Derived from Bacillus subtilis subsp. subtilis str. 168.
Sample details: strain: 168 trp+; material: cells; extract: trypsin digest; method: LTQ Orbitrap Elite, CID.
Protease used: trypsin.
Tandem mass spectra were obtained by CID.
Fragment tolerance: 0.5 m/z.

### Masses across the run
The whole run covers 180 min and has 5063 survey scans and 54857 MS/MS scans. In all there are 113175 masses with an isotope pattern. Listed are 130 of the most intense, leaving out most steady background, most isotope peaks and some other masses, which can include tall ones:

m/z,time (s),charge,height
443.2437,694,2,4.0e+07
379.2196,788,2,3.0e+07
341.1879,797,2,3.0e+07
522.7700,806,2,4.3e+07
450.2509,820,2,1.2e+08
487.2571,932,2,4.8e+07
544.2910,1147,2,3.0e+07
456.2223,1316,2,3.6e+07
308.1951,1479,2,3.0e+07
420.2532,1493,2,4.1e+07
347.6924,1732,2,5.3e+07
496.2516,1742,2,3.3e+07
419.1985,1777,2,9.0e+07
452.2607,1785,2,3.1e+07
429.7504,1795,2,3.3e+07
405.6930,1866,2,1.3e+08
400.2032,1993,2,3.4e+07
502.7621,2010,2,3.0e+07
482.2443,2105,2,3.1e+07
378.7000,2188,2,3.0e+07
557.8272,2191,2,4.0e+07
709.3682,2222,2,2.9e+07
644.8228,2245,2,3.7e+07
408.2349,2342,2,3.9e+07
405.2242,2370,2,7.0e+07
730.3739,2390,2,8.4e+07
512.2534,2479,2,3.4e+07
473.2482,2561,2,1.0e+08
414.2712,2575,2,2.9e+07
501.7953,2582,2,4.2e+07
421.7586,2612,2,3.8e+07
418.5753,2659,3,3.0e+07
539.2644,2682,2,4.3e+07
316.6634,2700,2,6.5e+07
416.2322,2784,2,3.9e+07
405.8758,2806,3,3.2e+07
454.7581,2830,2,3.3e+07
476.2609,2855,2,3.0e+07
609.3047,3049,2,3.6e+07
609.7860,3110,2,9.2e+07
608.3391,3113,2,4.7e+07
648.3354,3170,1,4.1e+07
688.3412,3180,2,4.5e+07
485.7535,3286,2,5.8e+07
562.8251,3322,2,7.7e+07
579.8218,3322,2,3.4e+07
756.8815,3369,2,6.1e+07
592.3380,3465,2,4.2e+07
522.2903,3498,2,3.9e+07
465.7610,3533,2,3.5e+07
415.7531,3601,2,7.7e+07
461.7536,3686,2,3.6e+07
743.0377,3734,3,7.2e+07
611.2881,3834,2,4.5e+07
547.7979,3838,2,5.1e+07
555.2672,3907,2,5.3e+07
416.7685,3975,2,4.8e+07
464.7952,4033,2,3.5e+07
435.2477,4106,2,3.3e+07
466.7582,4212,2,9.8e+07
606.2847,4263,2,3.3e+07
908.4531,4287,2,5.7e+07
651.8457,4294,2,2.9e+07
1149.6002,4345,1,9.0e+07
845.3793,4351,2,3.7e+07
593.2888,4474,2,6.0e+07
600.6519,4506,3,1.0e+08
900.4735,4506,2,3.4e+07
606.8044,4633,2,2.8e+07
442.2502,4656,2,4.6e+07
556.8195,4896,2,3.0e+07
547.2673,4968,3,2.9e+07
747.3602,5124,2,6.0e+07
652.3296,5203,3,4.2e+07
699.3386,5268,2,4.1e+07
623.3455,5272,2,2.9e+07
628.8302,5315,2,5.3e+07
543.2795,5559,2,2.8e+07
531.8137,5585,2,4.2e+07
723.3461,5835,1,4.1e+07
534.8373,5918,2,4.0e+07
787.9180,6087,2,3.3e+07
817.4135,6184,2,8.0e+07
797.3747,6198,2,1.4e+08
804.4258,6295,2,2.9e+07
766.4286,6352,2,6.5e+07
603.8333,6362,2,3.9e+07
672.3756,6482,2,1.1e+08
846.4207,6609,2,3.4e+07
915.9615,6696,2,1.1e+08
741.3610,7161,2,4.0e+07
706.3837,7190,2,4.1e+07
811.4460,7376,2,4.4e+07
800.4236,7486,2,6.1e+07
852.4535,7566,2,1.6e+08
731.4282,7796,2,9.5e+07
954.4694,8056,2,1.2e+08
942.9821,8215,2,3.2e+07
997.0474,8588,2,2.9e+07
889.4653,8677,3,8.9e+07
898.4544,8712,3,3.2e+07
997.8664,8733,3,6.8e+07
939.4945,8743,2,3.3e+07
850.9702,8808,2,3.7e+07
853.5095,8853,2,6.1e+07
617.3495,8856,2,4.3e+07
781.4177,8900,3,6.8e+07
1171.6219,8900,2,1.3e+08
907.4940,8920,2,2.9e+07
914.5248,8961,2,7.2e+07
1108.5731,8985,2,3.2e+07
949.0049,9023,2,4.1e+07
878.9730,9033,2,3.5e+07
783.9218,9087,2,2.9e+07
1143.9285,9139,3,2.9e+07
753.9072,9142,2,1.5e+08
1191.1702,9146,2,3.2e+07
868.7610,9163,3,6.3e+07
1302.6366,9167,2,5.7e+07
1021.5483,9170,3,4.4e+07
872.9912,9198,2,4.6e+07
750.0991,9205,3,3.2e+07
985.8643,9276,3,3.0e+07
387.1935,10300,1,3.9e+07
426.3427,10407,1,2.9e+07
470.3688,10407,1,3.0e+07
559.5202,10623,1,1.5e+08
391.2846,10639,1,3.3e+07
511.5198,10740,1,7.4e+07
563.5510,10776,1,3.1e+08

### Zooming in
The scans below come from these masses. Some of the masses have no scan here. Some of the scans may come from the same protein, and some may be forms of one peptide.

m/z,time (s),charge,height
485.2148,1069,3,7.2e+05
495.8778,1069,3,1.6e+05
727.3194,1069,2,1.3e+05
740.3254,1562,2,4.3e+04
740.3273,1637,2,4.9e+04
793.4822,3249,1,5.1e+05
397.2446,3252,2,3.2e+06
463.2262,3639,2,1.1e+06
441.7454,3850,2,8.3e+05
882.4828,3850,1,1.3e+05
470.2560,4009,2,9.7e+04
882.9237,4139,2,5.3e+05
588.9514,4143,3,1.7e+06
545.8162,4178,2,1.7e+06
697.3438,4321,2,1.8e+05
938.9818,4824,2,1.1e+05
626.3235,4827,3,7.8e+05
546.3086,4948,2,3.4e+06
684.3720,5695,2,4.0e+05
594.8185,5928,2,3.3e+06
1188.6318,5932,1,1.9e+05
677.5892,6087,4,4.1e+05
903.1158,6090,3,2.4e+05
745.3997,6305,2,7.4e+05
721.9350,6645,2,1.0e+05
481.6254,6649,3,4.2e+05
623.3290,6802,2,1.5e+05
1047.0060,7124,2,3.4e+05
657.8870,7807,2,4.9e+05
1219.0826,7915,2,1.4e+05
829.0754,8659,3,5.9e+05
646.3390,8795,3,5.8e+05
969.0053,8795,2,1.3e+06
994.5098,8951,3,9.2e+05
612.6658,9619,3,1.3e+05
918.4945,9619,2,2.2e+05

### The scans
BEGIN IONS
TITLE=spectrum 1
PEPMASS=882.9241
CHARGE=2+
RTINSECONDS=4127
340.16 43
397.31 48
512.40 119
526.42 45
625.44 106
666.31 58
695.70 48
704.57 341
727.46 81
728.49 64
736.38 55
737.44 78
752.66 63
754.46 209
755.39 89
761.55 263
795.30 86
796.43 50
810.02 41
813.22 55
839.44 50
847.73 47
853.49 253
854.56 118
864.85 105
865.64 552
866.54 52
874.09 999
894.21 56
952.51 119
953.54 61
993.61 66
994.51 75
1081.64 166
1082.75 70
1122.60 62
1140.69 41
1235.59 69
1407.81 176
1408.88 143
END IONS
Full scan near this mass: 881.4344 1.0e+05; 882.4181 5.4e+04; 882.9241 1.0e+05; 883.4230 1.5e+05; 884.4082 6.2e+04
Leading candidate: ENNPNDEVVELDLHK [very high]
Interpreted peaks: b3-H2O = 340.16, y3 = 397.31, y4 = 512.40, y5 = 625.44, b6-H2O = 666.31, y12(2+) = 704.57, y6-H2O = 736.38, y6-NH3 = 737.44, y6 = 754.46, y6+i = 755.39, y13(2+) = 761.55, b7-H2O = 795.30, b7 = 813.22, y7 = 853.49, y7+i = 854.56, prec-H2O(2+) = 874.09, y8 = 952.51, y8+i = 953.54, b9-H2O = 993.61, b9-NH3 = 994.51, y9 = 1081.64, y9+i = 1082.75, b10-H2O = 1122.60, b10 = 1140.69, b11-H2O = 1235.59, y12 = 1407.81, y12+i = 1408.88

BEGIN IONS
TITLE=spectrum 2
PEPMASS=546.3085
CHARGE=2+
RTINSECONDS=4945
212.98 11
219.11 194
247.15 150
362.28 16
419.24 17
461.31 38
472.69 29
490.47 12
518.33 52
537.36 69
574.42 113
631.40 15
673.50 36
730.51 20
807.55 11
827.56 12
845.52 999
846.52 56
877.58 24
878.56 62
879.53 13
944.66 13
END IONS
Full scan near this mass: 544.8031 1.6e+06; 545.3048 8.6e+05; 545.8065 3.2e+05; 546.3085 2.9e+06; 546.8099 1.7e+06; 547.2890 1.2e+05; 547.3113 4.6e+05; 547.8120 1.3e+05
Leading candidate: FVN(deam)GVLSNIK [very high]
Interpreted peaks: a2 = 219.11, b2 = 247.15, b4 = 419.24, y4 = 461.31, y9(2+) = 472.69, b5 = 518.33, prec-H2O(2+) = 537.36, y5 = 574.42, b6 = 631.40, y6 = 673.50, y8-H2O = 827.56, y8 = 845.52, y8+i = 846.52

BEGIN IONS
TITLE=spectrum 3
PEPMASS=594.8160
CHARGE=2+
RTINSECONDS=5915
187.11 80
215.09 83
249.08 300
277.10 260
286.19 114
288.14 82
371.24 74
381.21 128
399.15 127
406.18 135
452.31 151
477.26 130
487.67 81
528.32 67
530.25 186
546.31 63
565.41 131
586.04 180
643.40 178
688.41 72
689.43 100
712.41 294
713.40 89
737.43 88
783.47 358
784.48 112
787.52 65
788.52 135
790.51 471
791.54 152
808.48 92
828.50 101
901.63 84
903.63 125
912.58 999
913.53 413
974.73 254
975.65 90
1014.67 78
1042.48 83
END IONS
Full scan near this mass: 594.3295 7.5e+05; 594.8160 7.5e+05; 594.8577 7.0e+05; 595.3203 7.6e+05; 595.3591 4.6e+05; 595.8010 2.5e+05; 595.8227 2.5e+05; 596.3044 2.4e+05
Leading candidate: LYEAFLAAYK [very high]
Interpreted peaks: a2 = 249.08, b2 = 277.10, y3 = 381.21, b3 = 406.18, y4 = 452.31, b4 = 477.26, y5 = 565.41, prec-H2O(2+) = 586.04, y6 = 712.41, y6+i = 713.40, b6 = 737.43, y7 = 783.47, y7+i = 784.48, b7-H2O = 790.51, b7-H2O+i = 791.54, b7 = 808.48, y8 = 912.58, y8+i = 913.53, a9 = 1014.67, b9 = 1042.48

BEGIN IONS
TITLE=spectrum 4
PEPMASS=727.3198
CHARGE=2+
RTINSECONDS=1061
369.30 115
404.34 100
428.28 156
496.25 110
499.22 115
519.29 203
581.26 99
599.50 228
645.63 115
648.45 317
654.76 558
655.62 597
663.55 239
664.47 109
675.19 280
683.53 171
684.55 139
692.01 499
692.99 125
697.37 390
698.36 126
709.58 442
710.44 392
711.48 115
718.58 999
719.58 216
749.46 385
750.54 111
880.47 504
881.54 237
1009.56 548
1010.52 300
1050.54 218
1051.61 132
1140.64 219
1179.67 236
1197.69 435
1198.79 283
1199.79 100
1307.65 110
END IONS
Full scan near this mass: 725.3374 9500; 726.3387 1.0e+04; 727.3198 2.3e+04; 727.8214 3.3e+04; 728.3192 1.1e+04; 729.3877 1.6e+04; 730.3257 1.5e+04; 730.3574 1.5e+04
Leading candidate: AGQGMEMTEDEKK [very high]
Interpreted peaks: y3 = 404.34, b5-NH3 = 428.28, y4 = 519.29, y10(2+) = 599.50, y5 = 648.45, y11(2+) = 663.55, y12(2+) = 692.01, prec-H2O(2+) = 718.58, y6 = 749.46, y6+i = 750.54, y7 = 880.47, y7+i = 881.54, y8 = 1009.56, y8+i = 1010.52, b10 = 1050.54, b10+i = 1051.61, y9 = 1140.64, b11 or y10-H2O = 1179.67, y10 = 1197.69, y10+i = 1198.79, b12 = 1307.65

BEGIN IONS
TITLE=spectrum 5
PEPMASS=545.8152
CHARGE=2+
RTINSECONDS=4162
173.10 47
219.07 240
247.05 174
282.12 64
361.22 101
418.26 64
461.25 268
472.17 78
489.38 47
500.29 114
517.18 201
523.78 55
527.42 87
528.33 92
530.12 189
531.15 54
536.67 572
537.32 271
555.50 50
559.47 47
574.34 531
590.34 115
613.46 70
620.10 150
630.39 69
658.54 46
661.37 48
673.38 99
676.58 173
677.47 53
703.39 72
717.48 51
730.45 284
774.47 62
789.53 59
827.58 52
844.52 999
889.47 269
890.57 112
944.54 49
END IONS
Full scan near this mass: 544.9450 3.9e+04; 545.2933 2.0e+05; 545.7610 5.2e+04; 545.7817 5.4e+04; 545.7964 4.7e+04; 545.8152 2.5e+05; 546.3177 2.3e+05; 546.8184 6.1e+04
Against scan 2, the neutral mass is about 0.99 Da lighter. Shared peaks include scan 2's b2, y4, y5 and y6.
Leading candidate: FVNGVLSNIK [very high]
Interpreted peaks: a2 = 219.07, b2 = 247.05, b3 = 361.22, b4 = 418.26, y4 = 461.25, y9(2+) = 472.17, b5-NH3 = 500.29, b5 = 517.18, prec-H2O(2+) = 536.67, y5 = 574.34, b6-NH3 = 613.46, b6 = 630.39, y6 = 673.38, b7 = 717.48, y7 = 730.45, y8-NH3 = 827.58, y8 = 844.52, b9 = 944.54

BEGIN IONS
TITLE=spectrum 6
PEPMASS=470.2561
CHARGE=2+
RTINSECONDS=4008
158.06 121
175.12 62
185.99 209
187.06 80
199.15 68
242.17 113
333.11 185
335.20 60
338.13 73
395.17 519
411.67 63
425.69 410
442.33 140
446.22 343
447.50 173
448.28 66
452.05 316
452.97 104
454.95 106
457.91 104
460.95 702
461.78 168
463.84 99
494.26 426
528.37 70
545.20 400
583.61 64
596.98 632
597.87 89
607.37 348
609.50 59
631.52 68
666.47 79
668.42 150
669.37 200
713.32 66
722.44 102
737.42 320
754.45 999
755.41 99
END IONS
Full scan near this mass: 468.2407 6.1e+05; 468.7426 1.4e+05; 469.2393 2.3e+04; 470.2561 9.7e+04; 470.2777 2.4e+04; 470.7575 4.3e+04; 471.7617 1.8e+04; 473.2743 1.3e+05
Leading candidate: (cam)-GAFLVGYR [moderate]
Interpreted peaks: a2 or y1-NH3 = 158.06, y1 = 175.12, b2 = 185.99, b3 = 333.11, y2 = 338.13, y3 = 395.17, b4 = 446.22, prec-H2O(2+) = 460.95, y4 = 494.26, b5 = 545.20, y5 = 607.37, y6-NH3 or a7 = 737.42, y6 = 754.45, y6+i = 755.41

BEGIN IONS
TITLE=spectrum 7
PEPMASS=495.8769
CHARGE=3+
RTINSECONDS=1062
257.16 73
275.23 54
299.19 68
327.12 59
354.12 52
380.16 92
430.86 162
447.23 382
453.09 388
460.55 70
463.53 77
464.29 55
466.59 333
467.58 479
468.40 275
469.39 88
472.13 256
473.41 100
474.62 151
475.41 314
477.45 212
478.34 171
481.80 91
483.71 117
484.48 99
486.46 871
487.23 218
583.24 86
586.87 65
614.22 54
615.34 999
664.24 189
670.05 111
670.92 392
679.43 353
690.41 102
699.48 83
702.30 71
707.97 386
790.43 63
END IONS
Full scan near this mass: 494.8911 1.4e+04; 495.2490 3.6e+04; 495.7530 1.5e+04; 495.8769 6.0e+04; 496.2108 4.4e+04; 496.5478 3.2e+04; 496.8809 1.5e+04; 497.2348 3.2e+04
Relative to scan 4, this peptide measures about 31.98 Da heavier. Moved by the same mass, divided by the ion's charge: scan 4's y10(2+) to 615.34, y11(2+) to 679.43, y12(2+) to 707.97.
Leading candidate: AGQGM(ox)EM(ox)TEDEKK [very high]
Interpreted peaks: y2 = 275.23, b9-H2O(2+) = 475.41, y9(2+) = 586.87, y10(2+) = 615.34, y11(2+) = 679.43, y12(2+) = 707.97

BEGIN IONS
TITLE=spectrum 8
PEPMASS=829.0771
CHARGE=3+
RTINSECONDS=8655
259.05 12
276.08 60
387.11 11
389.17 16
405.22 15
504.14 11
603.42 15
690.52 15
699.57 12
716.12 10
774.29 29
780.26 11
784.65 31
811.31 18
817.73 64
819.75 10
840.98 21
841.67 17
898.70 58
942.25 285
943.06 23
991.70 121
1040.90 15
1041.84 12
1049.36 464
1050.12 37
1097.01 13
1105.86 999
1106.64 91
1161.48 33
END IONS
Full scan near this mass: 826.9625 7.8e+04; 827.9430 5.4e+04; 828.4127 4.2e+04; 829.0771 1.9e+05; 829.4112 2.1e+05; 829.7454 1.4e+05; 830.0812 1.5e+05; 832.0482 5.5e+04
Leading candidate: FQIDVSDIAVNEAIEHALDEEK [very high]
Interpreted peaks: y14(2+) = 784.65, y15(2+) = 840.98, y16(2+) = 898.70, y17(2+) = 942.25, y18(2+) = 991.70, y19(2+) = 1049.36, y20(2+) or b20(2+) = 1105.86

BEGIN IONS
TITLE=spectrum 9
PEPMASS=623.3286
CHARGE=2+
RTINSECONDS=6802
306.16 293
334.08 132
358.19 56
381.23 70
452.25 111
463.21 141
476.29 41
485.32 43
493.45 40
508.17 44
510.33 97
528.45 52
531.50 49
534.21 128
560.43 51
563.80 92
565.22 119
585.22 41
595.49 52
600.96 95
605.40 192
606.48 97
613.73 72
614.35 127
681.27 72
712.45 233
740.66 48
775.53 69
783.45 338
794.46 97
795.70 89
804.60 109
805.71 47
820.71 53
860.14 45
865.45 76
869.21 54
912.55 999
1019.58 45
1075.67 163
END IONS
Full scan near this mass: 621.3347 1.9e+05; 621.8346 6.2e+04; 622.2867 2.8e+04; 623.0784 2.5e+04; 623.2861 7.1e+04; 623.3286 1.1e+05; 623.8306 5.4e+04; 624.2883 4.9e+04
Compared with scan 3, this peptide measures about 57.03 Da heavier. Shared peaks include scan 3's y3, y4, y5, y6, y7 and y8. Moved by the same mass: scan 3's b2 to 334.08, b3 to 463.21, b4 to 534.21, b6 to 794.46, b7 to 865.45.
Leading candidate: (cam)-LYEAFLAAYK [high]
Interpreted peaks: a2 = 306.16, b2 = 334.08, y3 = 381.23, y4 = 452.25, b3 = 463.21, b4 = 534.21, y5 = 565.22, prec-H2O(2+) = 614.35, b5 = 681.27, y6 = 712.45, y7 = 783.45, b6 = 794.46, b7 = 865.45, y8 = 912.55, y9 = 1075.67

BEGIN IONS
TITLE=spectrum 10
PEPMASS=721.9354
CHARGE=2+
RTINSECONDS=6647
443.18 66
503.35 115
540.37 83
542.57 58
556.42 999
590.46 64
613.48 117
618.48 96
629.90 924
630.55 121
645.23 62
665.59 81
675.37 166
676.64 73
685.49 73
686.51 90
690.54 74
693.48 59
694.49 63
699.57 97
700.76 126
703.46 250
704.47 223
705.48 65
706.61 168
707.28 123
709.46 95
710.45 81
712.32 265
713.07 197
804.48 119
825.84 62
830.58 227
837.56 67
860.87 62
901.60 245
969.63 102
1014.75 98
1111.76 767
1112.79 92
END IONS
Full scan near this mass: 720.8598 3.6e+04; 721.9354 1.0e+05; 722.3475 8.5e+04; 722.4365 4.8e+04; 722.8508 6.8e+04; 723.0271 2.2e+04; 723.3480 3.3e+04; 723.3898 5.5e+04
Leading candidate: LAFPLAIVDEVKK [very high]
Interpreted peaks: y4 = 503.35, b5 = 542.57, y10(2+) = 556.42, b6 = 613.48, y5 = 618.48, y11(2+) = 629.90, y12(2+) = 665.59, y7 = 830.58, y8 = 901.60, y9 = 1014.75, y10 = 1111.76, y10+i = 1112.79

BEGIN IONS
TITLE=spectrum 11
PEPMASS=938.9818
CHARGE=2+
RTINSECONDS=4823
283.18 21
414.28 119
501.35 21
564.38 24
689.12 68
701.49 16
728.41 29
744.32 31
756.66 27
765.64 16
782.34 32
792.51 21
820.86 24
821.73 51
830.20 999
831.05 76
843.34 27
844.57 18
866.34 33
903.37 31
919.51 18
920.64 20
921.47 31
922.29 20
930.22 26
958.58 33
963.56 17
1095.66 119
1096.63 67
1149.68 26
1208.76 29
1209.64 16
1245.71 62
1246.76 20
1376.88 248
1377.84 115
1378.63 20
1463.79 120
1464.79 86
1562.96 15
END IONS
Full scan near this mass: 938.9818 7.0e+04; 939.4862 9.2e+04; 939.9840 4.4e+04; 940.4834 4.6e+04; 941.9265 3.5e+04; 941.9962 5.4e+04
Leading candidate: AFPGQPAIHDDSNIPGLK [very high]
Interpreted peaks: y4 = 414.28, b5 = 501.35, y13(2+) = 689.12, y7 = 728.41, b8 = 782.34, y16(2+) = 830.20, y8 = 843.34, b9 = 919.51, prec-H2O(2+) = 930.22, y9 = 958.58, y10 = 1095.66, y10+i = 1096.63, b11 = 1149.68, y11 = 1208.76, y11+i = 1209.64, y13 = 1376.88, y13+i = 1377.84, b14 = 1463.79, b14+i = 1464.79

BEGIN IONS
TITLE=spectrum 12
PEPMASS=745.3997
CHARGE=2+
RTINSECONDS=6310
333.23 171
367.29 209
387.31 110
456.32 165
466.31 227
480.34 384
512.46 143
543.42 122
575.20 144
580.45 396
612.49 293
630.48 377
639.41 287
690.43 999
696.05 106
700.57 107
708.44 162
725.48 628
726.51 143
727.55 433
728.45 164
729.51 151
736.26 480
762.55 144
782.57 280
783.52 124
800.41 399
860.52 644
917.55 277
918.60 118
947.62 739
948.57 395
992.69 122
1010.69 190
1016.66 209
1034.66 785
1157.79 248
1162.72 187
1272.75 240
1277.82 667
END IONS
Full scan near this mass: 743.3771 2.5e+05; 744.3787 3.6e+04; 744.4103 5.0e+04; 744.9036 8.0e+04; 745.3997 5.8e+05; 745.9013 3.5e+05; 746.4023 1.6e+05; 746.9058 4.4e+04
Leading candidate: VIDQSSLGPLFDAK [very high]
Interpreted peaks: y3 = 333.23, b4 = 456.32, y4 = 480.34, b5 = 543.42, b6-H2O = 612.49, b6 = 630.48, y12(2+) = 639.41, y6 = 690.43, y13(2+) = 696.05, b7-H2O = 725.48, prec-H2O(2+) = 736.26, b8-H2O = 782.57, b8 = 800.41, y8 = 860.52, y9 = 947.62, y9+i = 948.57, b10-H2O = 992.69, b10 = 1010.69, y10-H2O = 1016.66, y10 = 1034.66, b11 = 1157.79, y11 = 1162.72, b12 = 1272.75, y12 = 1277.82

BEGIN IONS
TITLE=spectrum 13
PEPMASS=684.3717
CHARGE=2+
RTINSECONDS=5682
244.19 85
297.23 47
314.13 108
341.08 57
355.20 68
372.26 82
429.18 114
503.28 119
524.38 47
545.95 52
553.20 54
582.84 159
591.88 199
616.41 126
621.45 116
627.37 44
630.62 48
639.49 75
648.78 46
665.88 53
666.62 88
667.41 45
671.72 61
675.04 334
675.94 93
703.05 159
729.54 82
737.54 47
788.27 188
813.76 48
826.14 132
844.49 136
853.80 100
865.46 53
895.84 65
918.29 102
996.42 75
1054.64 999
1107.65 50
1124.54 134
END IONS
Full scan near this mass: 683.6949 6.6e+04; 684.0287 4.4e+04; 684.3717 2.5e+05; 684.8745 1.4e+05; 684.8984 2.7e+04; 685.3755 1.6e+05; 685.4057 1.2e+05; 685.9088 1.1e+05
Leading candidate: ANQPIDLLMQPK [very high]
Interpreted peaks: y2 = 244.19, b3-NH3 = 297.23, b3 = 314.13, y3-NH3 = 355.20, y3 = 372.26, y4 = 503.28, b5 = 524.38, y10-H2O(2+) = 582.84, y10(2+) = 591.88, y5 = 616.41, b6-H2O = 621.45, b6 = 639.49, y11(2+) = 648.78, prec-H2O(2+) = 675.04, y6 = 729.54, y7 = 844.49, b8 = 865.46, b9 = 996.42, y9 = 1054.64, b10-NH3 = 1107.65, b10 = 1124.54

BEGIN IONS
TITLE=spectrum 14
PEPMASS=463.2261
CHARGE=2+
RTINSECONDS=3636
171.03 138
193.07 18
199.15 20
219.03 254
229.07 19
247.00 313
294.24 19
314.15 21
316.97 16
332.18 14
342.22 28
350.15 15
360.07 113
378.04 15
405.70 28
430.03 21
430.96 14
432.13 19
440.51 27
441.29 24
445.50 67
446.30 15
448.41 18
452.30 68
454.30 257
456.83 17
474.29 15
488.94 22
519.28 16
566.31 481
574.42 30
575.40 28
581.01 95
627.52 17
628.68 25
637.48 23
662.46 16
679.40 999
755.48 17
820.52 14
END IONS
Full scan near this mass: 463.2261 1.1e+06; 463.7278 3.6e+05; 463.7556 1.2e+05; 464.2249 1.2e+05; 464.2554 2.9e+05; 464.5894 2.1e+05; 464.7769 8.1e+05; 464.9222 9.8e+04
Leading candidate: DMINGTFK [very high]
Interpreted peaks: a2 = 219.03, b2 = 247.00, y2 = 294.24, b3-H2O = 342.22, b3 = 360.07, y7(2+) = 405.70, y4 = 452.30, prec-H2O(2+) = 454.30, y5 = 566.31, y6 = 679.40

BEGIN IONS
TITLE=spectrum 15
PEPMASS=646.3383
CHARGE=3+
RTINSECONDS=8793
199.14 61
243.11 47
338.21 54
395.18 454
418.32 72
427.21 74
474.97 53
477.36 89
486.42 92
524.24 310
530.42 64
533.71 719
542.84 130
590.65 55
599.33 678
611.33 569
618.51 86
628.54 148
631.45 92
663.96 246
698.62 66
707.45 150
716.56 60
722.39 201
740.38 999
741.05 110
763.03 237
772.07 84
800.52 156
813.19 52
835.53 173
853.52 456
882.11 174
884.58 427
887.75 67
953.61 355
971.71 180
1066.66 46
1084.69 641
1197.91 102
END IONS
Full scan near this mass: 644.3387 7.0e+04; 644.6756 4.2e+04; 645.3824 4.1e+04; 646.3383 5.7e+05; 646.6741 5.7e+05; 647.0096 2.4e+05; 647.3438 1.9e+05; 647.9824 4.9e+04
Leading candidate: LPFLQDGISLLESEGYR [very high]
Interpreted peaks: y2 = 338.21, y3 = 395.18, y7(2+) = 427.21, y8-H2O(2+) = 474.97, b9-H2O(2+) = 477.36, b9(2+) = 486.42, y4 = 524.24, b10(2+) = 542.84, b11-H2O(2+) = 590.65, b5 or b11(2+) = 599.33, y5 = 611.33, b12(2+) = 663.96, b13-H2O(2+) = 698.62, b13(2+) = 707.45, y6-H2O = 722.39, y6 = 740.38, b14-H2O(2+) = 763.03, b14(2+) = 772.07, b15(2+) = 800.52, y7-H2O = 835.53, y7 = 853.52, b16(2+) = 882.11, b8 = 884.58, b9-H2O = 953.61, b9 = 971.71, b10-H2O = 1066.66, b10 = 1084.69, b11 = 1197.91

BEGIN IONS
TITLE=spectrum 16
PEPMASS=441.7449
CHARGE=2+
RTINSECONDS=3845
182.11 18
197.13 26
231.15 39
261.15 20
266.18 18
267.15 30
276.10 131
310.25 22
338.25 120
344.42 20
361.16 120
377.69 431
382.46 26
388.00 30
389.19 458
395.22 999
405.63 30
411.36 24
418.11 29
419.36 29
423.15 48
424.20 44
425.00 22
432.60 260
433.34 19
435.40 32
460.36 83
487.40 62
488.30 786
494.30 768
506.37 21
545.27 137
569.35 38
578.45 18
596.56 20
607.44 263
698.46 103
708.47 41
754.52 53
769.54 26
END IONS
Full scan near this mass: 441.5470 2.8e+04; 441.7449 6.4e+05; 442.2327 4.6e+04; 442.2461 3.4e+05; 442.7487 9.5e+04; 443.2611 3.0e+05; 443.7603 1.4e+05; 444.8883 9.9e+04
Leading candidate: GAFLVGYR [very high]
Interpreted peaks: b3 = 276.10, y2 = 338.25, a4 = 361.16, y6(2+) = 377.69, b4 = 389.19, y3 = 395.22, prec-H2O(2+) = 432.60, a5 = 460.36, b5 = 488.30, y4 = 494.30, b6 = 545.27, y5 = 607.44, b7 = 708.47, y6 = 754.52

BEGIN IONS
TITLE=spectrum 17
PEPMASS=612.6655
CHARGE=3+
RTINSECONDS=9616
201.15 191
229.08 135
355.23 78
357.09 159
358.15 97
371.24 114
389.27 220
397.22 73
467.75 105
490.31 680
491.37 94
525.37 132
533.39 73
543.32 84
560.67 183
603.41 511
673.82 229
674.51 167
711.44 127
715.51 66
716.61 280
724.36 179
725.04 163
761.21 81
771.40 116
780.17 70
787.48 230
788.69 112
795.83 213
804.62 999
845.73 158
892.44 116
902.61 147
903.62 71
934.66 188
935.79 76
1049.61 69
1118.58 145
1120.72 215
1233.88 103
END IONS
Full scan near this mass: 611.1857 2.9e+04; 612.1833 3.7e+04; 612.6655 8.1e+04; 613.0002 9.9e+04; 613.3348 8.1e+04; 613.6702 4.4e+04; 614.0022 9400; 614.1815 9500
Leading candidate: DISVQDLMFALLTELK [very high]
Interpreted peaks: a2 = 201.15, b2 = 229.08, y3-H2O = 371.24, y3 = 389.27, b4-H2O = 397.22, y8(2+) = 467.75, y4 = 490.31, y4+i = 491.37, b9(2+) or b5-H2O = 525.37, y9(2+) = 533.39, b5 = 543.32, b10(2+) = 560.67, y5 = 603.41, b12(2+) = 673.82, y12(2+) = 711.44, b13-H2O(2+) = 715.51, y6 = 716.61, b13(2+) = 724.36, y13(2+) = 761.21, b7 = 771.40, b14-H2O(2+) = 780.17, y7 = 787.48, y14(2+) = 804.62, b15(2+) = 845.73, b8 = 902.61, b8+i = 903.62, y8 = 934.66, y8+i = 935.79, b9 = 1049.61, b10 = 1120.72, b11 = 1233.88

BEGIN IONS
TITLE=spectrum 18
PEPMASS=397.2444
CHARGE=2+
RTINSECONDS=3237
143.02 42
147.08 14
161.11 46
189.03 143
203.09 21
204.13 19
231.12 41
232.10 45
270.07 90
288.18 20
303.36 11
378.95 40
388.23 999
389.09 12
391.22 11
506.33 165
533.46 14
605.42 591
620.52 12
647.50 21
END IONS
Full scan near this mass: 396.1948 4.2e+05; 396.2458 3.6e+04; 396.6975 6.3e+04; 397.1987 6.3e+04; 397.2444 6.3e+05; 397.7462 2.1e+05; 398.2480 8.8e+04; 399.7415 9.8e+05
Leading candidate: STVLFVK [high]
Interpreted peaks: y1 = 147.08, a2 = 161.11, b2 = 189.03, b3-H2O = 270.07, b3 = 288.18, prec-H2O(2+) = 388.23, y4 = 506.33, y5 = 605.42, b6 = 647.50

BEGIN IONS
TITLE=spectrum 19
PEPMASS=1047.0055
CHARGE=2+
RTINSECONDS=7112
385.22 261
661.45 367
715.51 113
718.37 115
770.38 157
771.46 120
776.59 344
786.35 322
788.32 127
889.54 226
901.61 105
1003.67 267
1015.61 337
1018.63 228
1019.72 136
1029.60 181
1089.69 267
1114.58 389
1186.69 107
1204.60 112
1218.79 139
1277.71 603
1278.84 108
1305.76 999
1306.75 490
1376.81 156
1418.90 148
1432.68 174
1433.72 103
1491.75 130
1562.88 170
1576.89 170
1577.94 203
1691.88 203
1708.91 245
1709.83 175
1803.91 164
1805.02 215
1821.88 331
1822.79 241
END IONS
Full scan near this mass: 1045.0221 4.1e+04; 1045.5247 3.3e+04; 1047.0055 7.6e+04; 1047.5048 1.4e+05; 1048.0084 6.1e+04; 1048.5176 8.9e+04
Leading candidate: ASNEDGTISEAELDYIIPR [very high]
Interpreted peaks: b4-NH3 = 385.22, y5 = 661.45, b8-H2O = 770.38, y6 = 776.59, b8 = 788.32, y7 = 889.54, y8 = 1018.63, y8+i = 1019.72, y9 = 1089.69, b12-H2O = 1186.69, b12 = 1204.60, y10 = 1218.79, y11 = 1305.76, y11+i = 1306.75, y12 = 1418.90, b14 = 1432.68, b14+i = 1433.72, y14 = 1576.89, y14+i = 1577.94, y15 = 1691.88, b16 = 1708.91, b16+i = 1709.83, b17-H2O or y16-NH3 = 1803.91, b17 = 1821.88, b17+i = 1822.79

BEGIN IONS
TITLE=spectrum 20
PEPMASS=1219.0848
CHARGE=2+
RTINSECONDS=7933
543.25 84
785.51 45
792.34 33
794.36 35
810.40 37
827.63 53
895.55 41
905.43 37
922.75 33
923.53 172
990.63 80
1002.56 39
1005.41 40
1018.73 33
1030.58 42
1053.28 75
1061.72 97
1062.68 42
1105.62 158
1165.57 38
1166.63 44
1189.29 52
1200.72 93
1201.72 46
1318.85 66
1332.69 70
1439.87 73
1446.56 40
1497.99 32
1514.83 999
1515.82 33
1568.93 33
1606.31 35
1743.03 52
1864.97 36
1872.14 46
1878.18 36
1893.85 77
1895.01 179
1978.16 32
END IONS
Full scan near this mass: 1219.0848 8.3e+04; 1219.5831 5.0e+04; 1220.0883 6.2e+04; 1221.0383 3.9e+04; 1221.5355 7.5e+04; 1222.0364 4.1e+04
Leading candidate: EMAYAEDIPVNVSMNEAIELAK [high]
Interpreted peaks: b7-H2O = 792.34, b7 = 810.40, a8 = 895.55, b8-H2O = 905.43, b8 = 923.53, b9-H2O = 1002.56, y9 = 1018.73, y10 = 1105.62, y12 = 1318.85, b12 = 1332.69, y14-NH3 = 1497.99, y14 = 1514.83, y14+i = 1515.82, y16 = 1743.03, b17 = 1864.97, y17 = 1872.14, b18 = 1978.16

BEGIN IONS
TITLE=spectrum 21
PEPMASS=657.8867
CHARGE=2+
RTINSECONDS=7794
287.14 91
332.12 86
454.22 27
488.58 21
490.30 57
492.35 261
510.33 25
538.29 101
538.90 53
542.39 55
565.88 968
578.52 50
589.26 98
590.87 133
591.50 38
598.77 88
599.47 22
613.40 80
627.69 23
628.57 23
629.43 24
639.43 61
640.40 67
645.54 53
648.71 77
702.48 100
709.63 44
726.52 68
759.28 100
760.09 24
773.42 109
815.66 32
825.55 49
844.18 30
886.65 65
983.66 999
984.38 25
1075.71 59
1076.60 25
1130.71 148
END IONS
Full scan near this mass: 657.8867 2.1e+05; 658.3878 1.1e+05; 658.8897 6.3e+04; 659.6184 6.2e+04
Compared with scan 10, this peptide measures about 128.10 Da lighter. The peaks in common include scan 10's b5 and b6. Shifted by that mass: that scan's y5 to 490.30 (y4 here), y7 to 702.48 (y6 here), y8 to 773.42 (y7 here), y9 to 886.65 (y8 here), y10 to 983.66 (y9 here).
Leading candidate: LAFPLAIVDEVK [very high]
Interpreted peaks: b3 = 332.12, y4 = 490.30, y9(2+) = 492.35, b5 = 542.39, y10(2+) = 565.88, y5 = 589.26, b6 = 613.40, y6 = 702.48, b7 = 726.52, y7 = 773.42, b8 = 825.55, y8 = 886.65, y9 = 983.66, y10 = 1130.71

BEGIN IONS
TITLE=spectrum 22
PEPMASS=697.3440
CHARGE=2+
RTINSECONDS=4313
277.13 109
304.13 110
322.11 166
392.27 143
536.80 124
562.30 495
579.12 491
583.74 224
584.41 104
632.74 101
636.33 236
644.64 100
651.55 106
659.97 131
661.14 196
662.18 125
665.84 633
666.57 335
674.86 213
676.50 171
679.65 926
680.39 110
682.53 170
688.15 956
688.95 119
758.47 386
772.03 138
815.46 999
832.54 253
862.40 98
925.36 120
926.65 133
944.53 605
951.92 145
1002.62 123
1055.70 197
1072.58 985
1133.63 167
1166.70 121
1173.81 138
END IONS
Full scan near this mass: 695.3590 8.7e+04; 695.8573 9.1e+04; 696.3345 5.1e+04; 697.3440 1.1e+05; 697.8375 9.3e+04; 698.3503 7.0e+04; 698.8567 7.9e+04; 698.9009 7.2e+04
Leading candidate: (cam)-YTQEGPVGLMGGK [moderate]
Interpreted peaks: b2-H2O = 304.13, b2 = 322.11, y4 = 392.27, y11(2+) = 536.80, y6 = 562.30, b4 = 579.12, b5 = 636.33, prec-H2O(2+) = 688.15, y8 = 758.47, y9 = 815.46, b7 = 832.54, y10 = 944.53, b9 = 1002.62, y11 = 1072.58, b10 = 1133.63

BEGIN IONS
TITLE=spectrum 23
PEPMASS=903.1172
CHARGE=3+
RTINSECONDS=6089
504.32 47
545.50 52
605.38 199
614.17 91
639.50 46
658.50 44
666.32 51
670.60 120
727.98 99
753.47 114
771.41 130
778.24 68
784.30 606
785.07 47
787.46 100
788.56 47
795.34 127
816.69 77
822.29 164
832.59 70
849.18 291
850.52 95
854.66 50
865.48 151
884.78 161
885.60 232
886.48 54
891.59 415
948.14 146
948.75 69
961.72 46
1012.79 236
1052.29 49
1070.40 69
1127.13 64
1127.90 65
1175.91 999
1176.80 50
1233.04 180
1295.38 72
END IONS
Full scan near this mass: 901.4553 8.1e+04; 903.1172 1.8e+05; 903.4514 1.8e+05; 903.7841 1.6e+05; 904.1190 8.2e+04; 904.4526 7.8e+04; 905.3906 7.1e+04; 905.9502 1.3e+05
Leading candidate: ENNPNDEVVELDLHKENLPYLGR [very high]
Interpreted peaks: y9(2+) = 545.50, y5 = 605.38, y10(2+) = 614.17, b6-H2O = 666.32, y11(2+) = 670.60, y12(2+) = 727.98, y13(2+) or y20(3+) = 784.30, b7-H2O = 795.34, y21(3+) = 822.29, y7 = 832.59, y14(2+) = 849.18, y16(2+) = 948.14, y17(2+) = 1012.79, b18(2+) = 1052.29, y18(2+) = 1070.40, y19(2+) = 1127.13, y20(2+) = 1175.91, y21(2+) = 1233.04

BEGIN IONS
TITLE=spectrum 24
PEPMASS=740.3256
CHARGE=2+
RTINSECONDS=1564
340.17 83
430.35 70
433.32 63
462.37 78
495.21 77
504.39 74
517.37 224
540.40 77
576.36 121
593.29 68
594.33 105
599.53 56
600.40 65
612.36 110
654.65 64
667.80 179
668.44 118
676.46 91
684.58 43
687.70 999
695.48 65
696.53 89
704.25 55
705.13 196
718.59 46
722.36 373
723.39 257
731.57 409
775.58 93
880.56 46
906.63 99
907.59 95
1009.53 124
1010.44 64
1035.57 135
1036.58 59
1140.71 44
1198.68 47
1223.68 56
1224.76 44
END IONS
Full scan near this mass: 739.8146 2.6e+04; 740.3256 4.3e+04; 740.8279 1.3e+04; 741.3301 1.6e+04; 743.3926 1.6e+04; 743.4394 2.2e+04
Leading candidate: no reliable match

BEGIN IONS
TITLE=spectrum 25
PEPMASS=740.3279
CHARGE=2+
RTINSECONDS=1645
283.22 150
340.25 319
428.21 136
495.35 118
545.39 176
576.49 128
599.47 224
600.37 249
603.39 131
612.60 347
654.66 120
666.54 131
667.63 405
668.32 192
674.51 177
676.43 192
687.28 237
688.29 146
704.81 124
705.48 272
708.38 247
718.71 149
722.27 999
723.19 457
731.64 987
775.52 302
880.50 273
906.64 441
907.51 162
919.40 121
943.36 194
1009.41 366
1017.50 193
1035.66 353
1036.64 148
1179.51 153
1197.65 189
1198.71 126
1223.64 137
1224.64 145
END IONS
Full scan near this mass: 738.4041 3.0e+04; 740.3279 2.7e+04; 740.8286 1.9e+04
Leading candidate: no reliable match

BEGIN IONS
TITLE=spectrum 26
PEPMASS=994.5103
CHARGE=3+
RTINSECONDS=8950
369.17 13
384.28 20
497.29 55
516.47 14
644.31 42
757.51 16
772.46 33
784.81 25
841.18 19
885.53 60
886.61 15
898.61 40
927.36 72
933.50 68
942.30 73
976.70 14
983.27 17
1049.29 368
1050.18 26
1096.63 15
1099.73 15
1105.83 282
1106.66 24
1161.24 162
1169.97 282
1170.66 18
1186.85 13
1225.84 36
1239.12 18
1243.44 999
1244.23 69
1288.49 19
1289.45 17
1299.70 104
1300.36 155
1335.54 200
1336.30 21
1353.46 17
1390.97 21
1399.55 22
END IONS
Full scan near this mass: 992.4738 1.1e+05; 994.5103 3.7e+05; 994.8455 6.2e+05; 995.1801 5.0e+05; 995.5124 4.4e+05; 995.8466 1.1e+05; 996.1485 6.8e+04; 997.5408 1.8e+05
Relative to scan 8, the neutral mass is about 496.30 Da heavier. The peaks in common include that scan's y16(2+), y17(2+) and y19(2+).
Leading candidate: ALQALFQIDVSDIAVNEAIEHALDEEK [very high]
Interpreted peaks: b4 = 384.28, b5 = 497.29, b6 = 644.31, b7 = 772.46, b8 = 885.53, b8+i = 886.61, y16(2+) = 898.61, y17(2+) = 942.30, y19(2+) = 1049.29, y20(2+) = 1105.83, y21-NH3(2+) = 1161.24, y21(2+) = 1169.97, y22(2+) = 1243.44, y23(2+) = 1299.70, y24(2+) = 1335.54, y25(2+) = 1399.55

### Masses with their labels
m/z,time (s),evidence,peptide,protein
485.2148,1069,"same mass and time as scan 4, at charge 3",AGQGMEMTEDEKK,azoR1
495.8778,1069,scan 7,AGQGM(ox)EM(ox)TEDEKK,azoR1
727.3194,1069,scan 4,AGQGMEMTEDEKK,azoR1
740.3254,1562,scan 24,unknown,-
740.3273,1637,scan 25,unknown,-
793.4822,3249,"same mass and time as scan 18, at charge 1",STVLFVK,azoR1
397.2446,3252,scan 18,STVLFVK,azoR1
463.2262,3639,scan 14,DMINGTFK,azoR1
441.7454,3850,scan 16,GAFLVGYR,yqiG
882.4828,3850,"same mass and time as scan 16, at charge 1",GAFLVGYR,yqiG
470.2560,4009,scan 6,(cam)-GAFLVGYR (uncertain),"yqiG, if the peptide is right"
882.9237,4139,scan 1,ENNPNDEVVELDLHK,azoR1
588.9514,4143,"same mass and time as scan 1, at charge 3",ENNPNDEVVELDLHK,azoR1
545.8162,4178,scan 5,FVNGVLSNIK,nusB
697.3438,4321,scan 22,(cam)-YTQEGPVGLMGGK (uncertain),"azoR1, if the peptide is right"
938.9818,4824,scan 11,AFPGQPAIHDDSNIPGLK,yqiG
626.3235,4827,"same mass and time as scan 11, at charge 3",AFPGQPAIHDDSNIPGLK,yqiG
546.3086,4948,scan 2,FVN(deam)GVLSNIK,nusB
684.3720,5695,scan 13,ANQPIDLLMQPK,lipL
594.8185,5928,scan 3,LYEAFLAAYK,azoR1
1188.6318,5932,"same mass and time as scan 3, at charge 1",LYEAFLAAYK,azoR1
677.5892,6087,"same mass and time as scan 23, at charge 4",ENNPNDEVVELDLHKENLPYLGR,azoR1
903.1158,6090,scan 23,ENNPNDEVVELDLHKENLPYLGR,azoR1
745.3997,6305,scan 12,VIDQSSLGPLFDAK,lipL
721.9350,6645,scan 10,LAFPLAIVDEVKK,yqiG
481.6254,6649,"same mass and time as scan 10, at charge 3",LAFPLAIVDEVKK,yqiG
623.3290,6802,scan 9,(cam)-LYEAFLAAYK,azoR1
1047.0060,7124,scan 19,ASNEDGTISEAELDYIIPR,yqiG
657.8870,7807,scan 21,LAFPLAIVDEVK,yqiG
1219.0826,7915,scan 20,EMAYAEDIPVNVSMNEAIELAK,nusB
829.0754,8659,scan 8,FQIDVSDIAVNEAIEHALDEEK,nusB
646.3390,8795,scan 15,LPFLQDGISLLESEGYR,lipL
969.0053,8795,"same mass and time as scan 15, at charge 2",LPFLQDGISLLESEGYR,lipL
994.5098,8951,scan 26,ALQALFQIDVSDIAVNEAIEHALDEEK,nusB
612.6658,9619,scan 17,DISVQDLMFALLTELK,lipL
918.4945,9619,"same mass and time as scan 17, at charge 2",DISVQDLMFALLTELK,lipL

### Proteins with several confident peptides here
- Scans 1, 3, 4, 7, 9, 14, 18 and 23: 6 peptides of FMN-dependent NADH:quinone oxidoreductase 1 (azoR1, O35022). These scans cover residues 2-8 and 22-75 of its 208 residues. Scan 22 may belong here too.
- Scans 2, 5, 8, 20 and 26: 4 peptides of Transcription antitermination protein NusB (nusB, P54520). These scans cover residues 10-36, 85-106 and 116-125 of its 131 residues.
- Scans 10, 11, 16, 19 and 21: 5 peptides of Probable NADH-dependent flavin oxidoreductase YqiG (yqiG, P54524). These scans cover residues 33-51, 71-88, 199-211 and 219-226 of its 372 residues. Scan 6 may belong here too.
- Scans 12, 13, 15 and 17: 4 peptides of Octanoyl-[GcvH]:protein N-octanoyltransferase (lipL, P39648). These scans cover residues 2-13, 16-29, 69-85 and 231-246 of its 281 residues.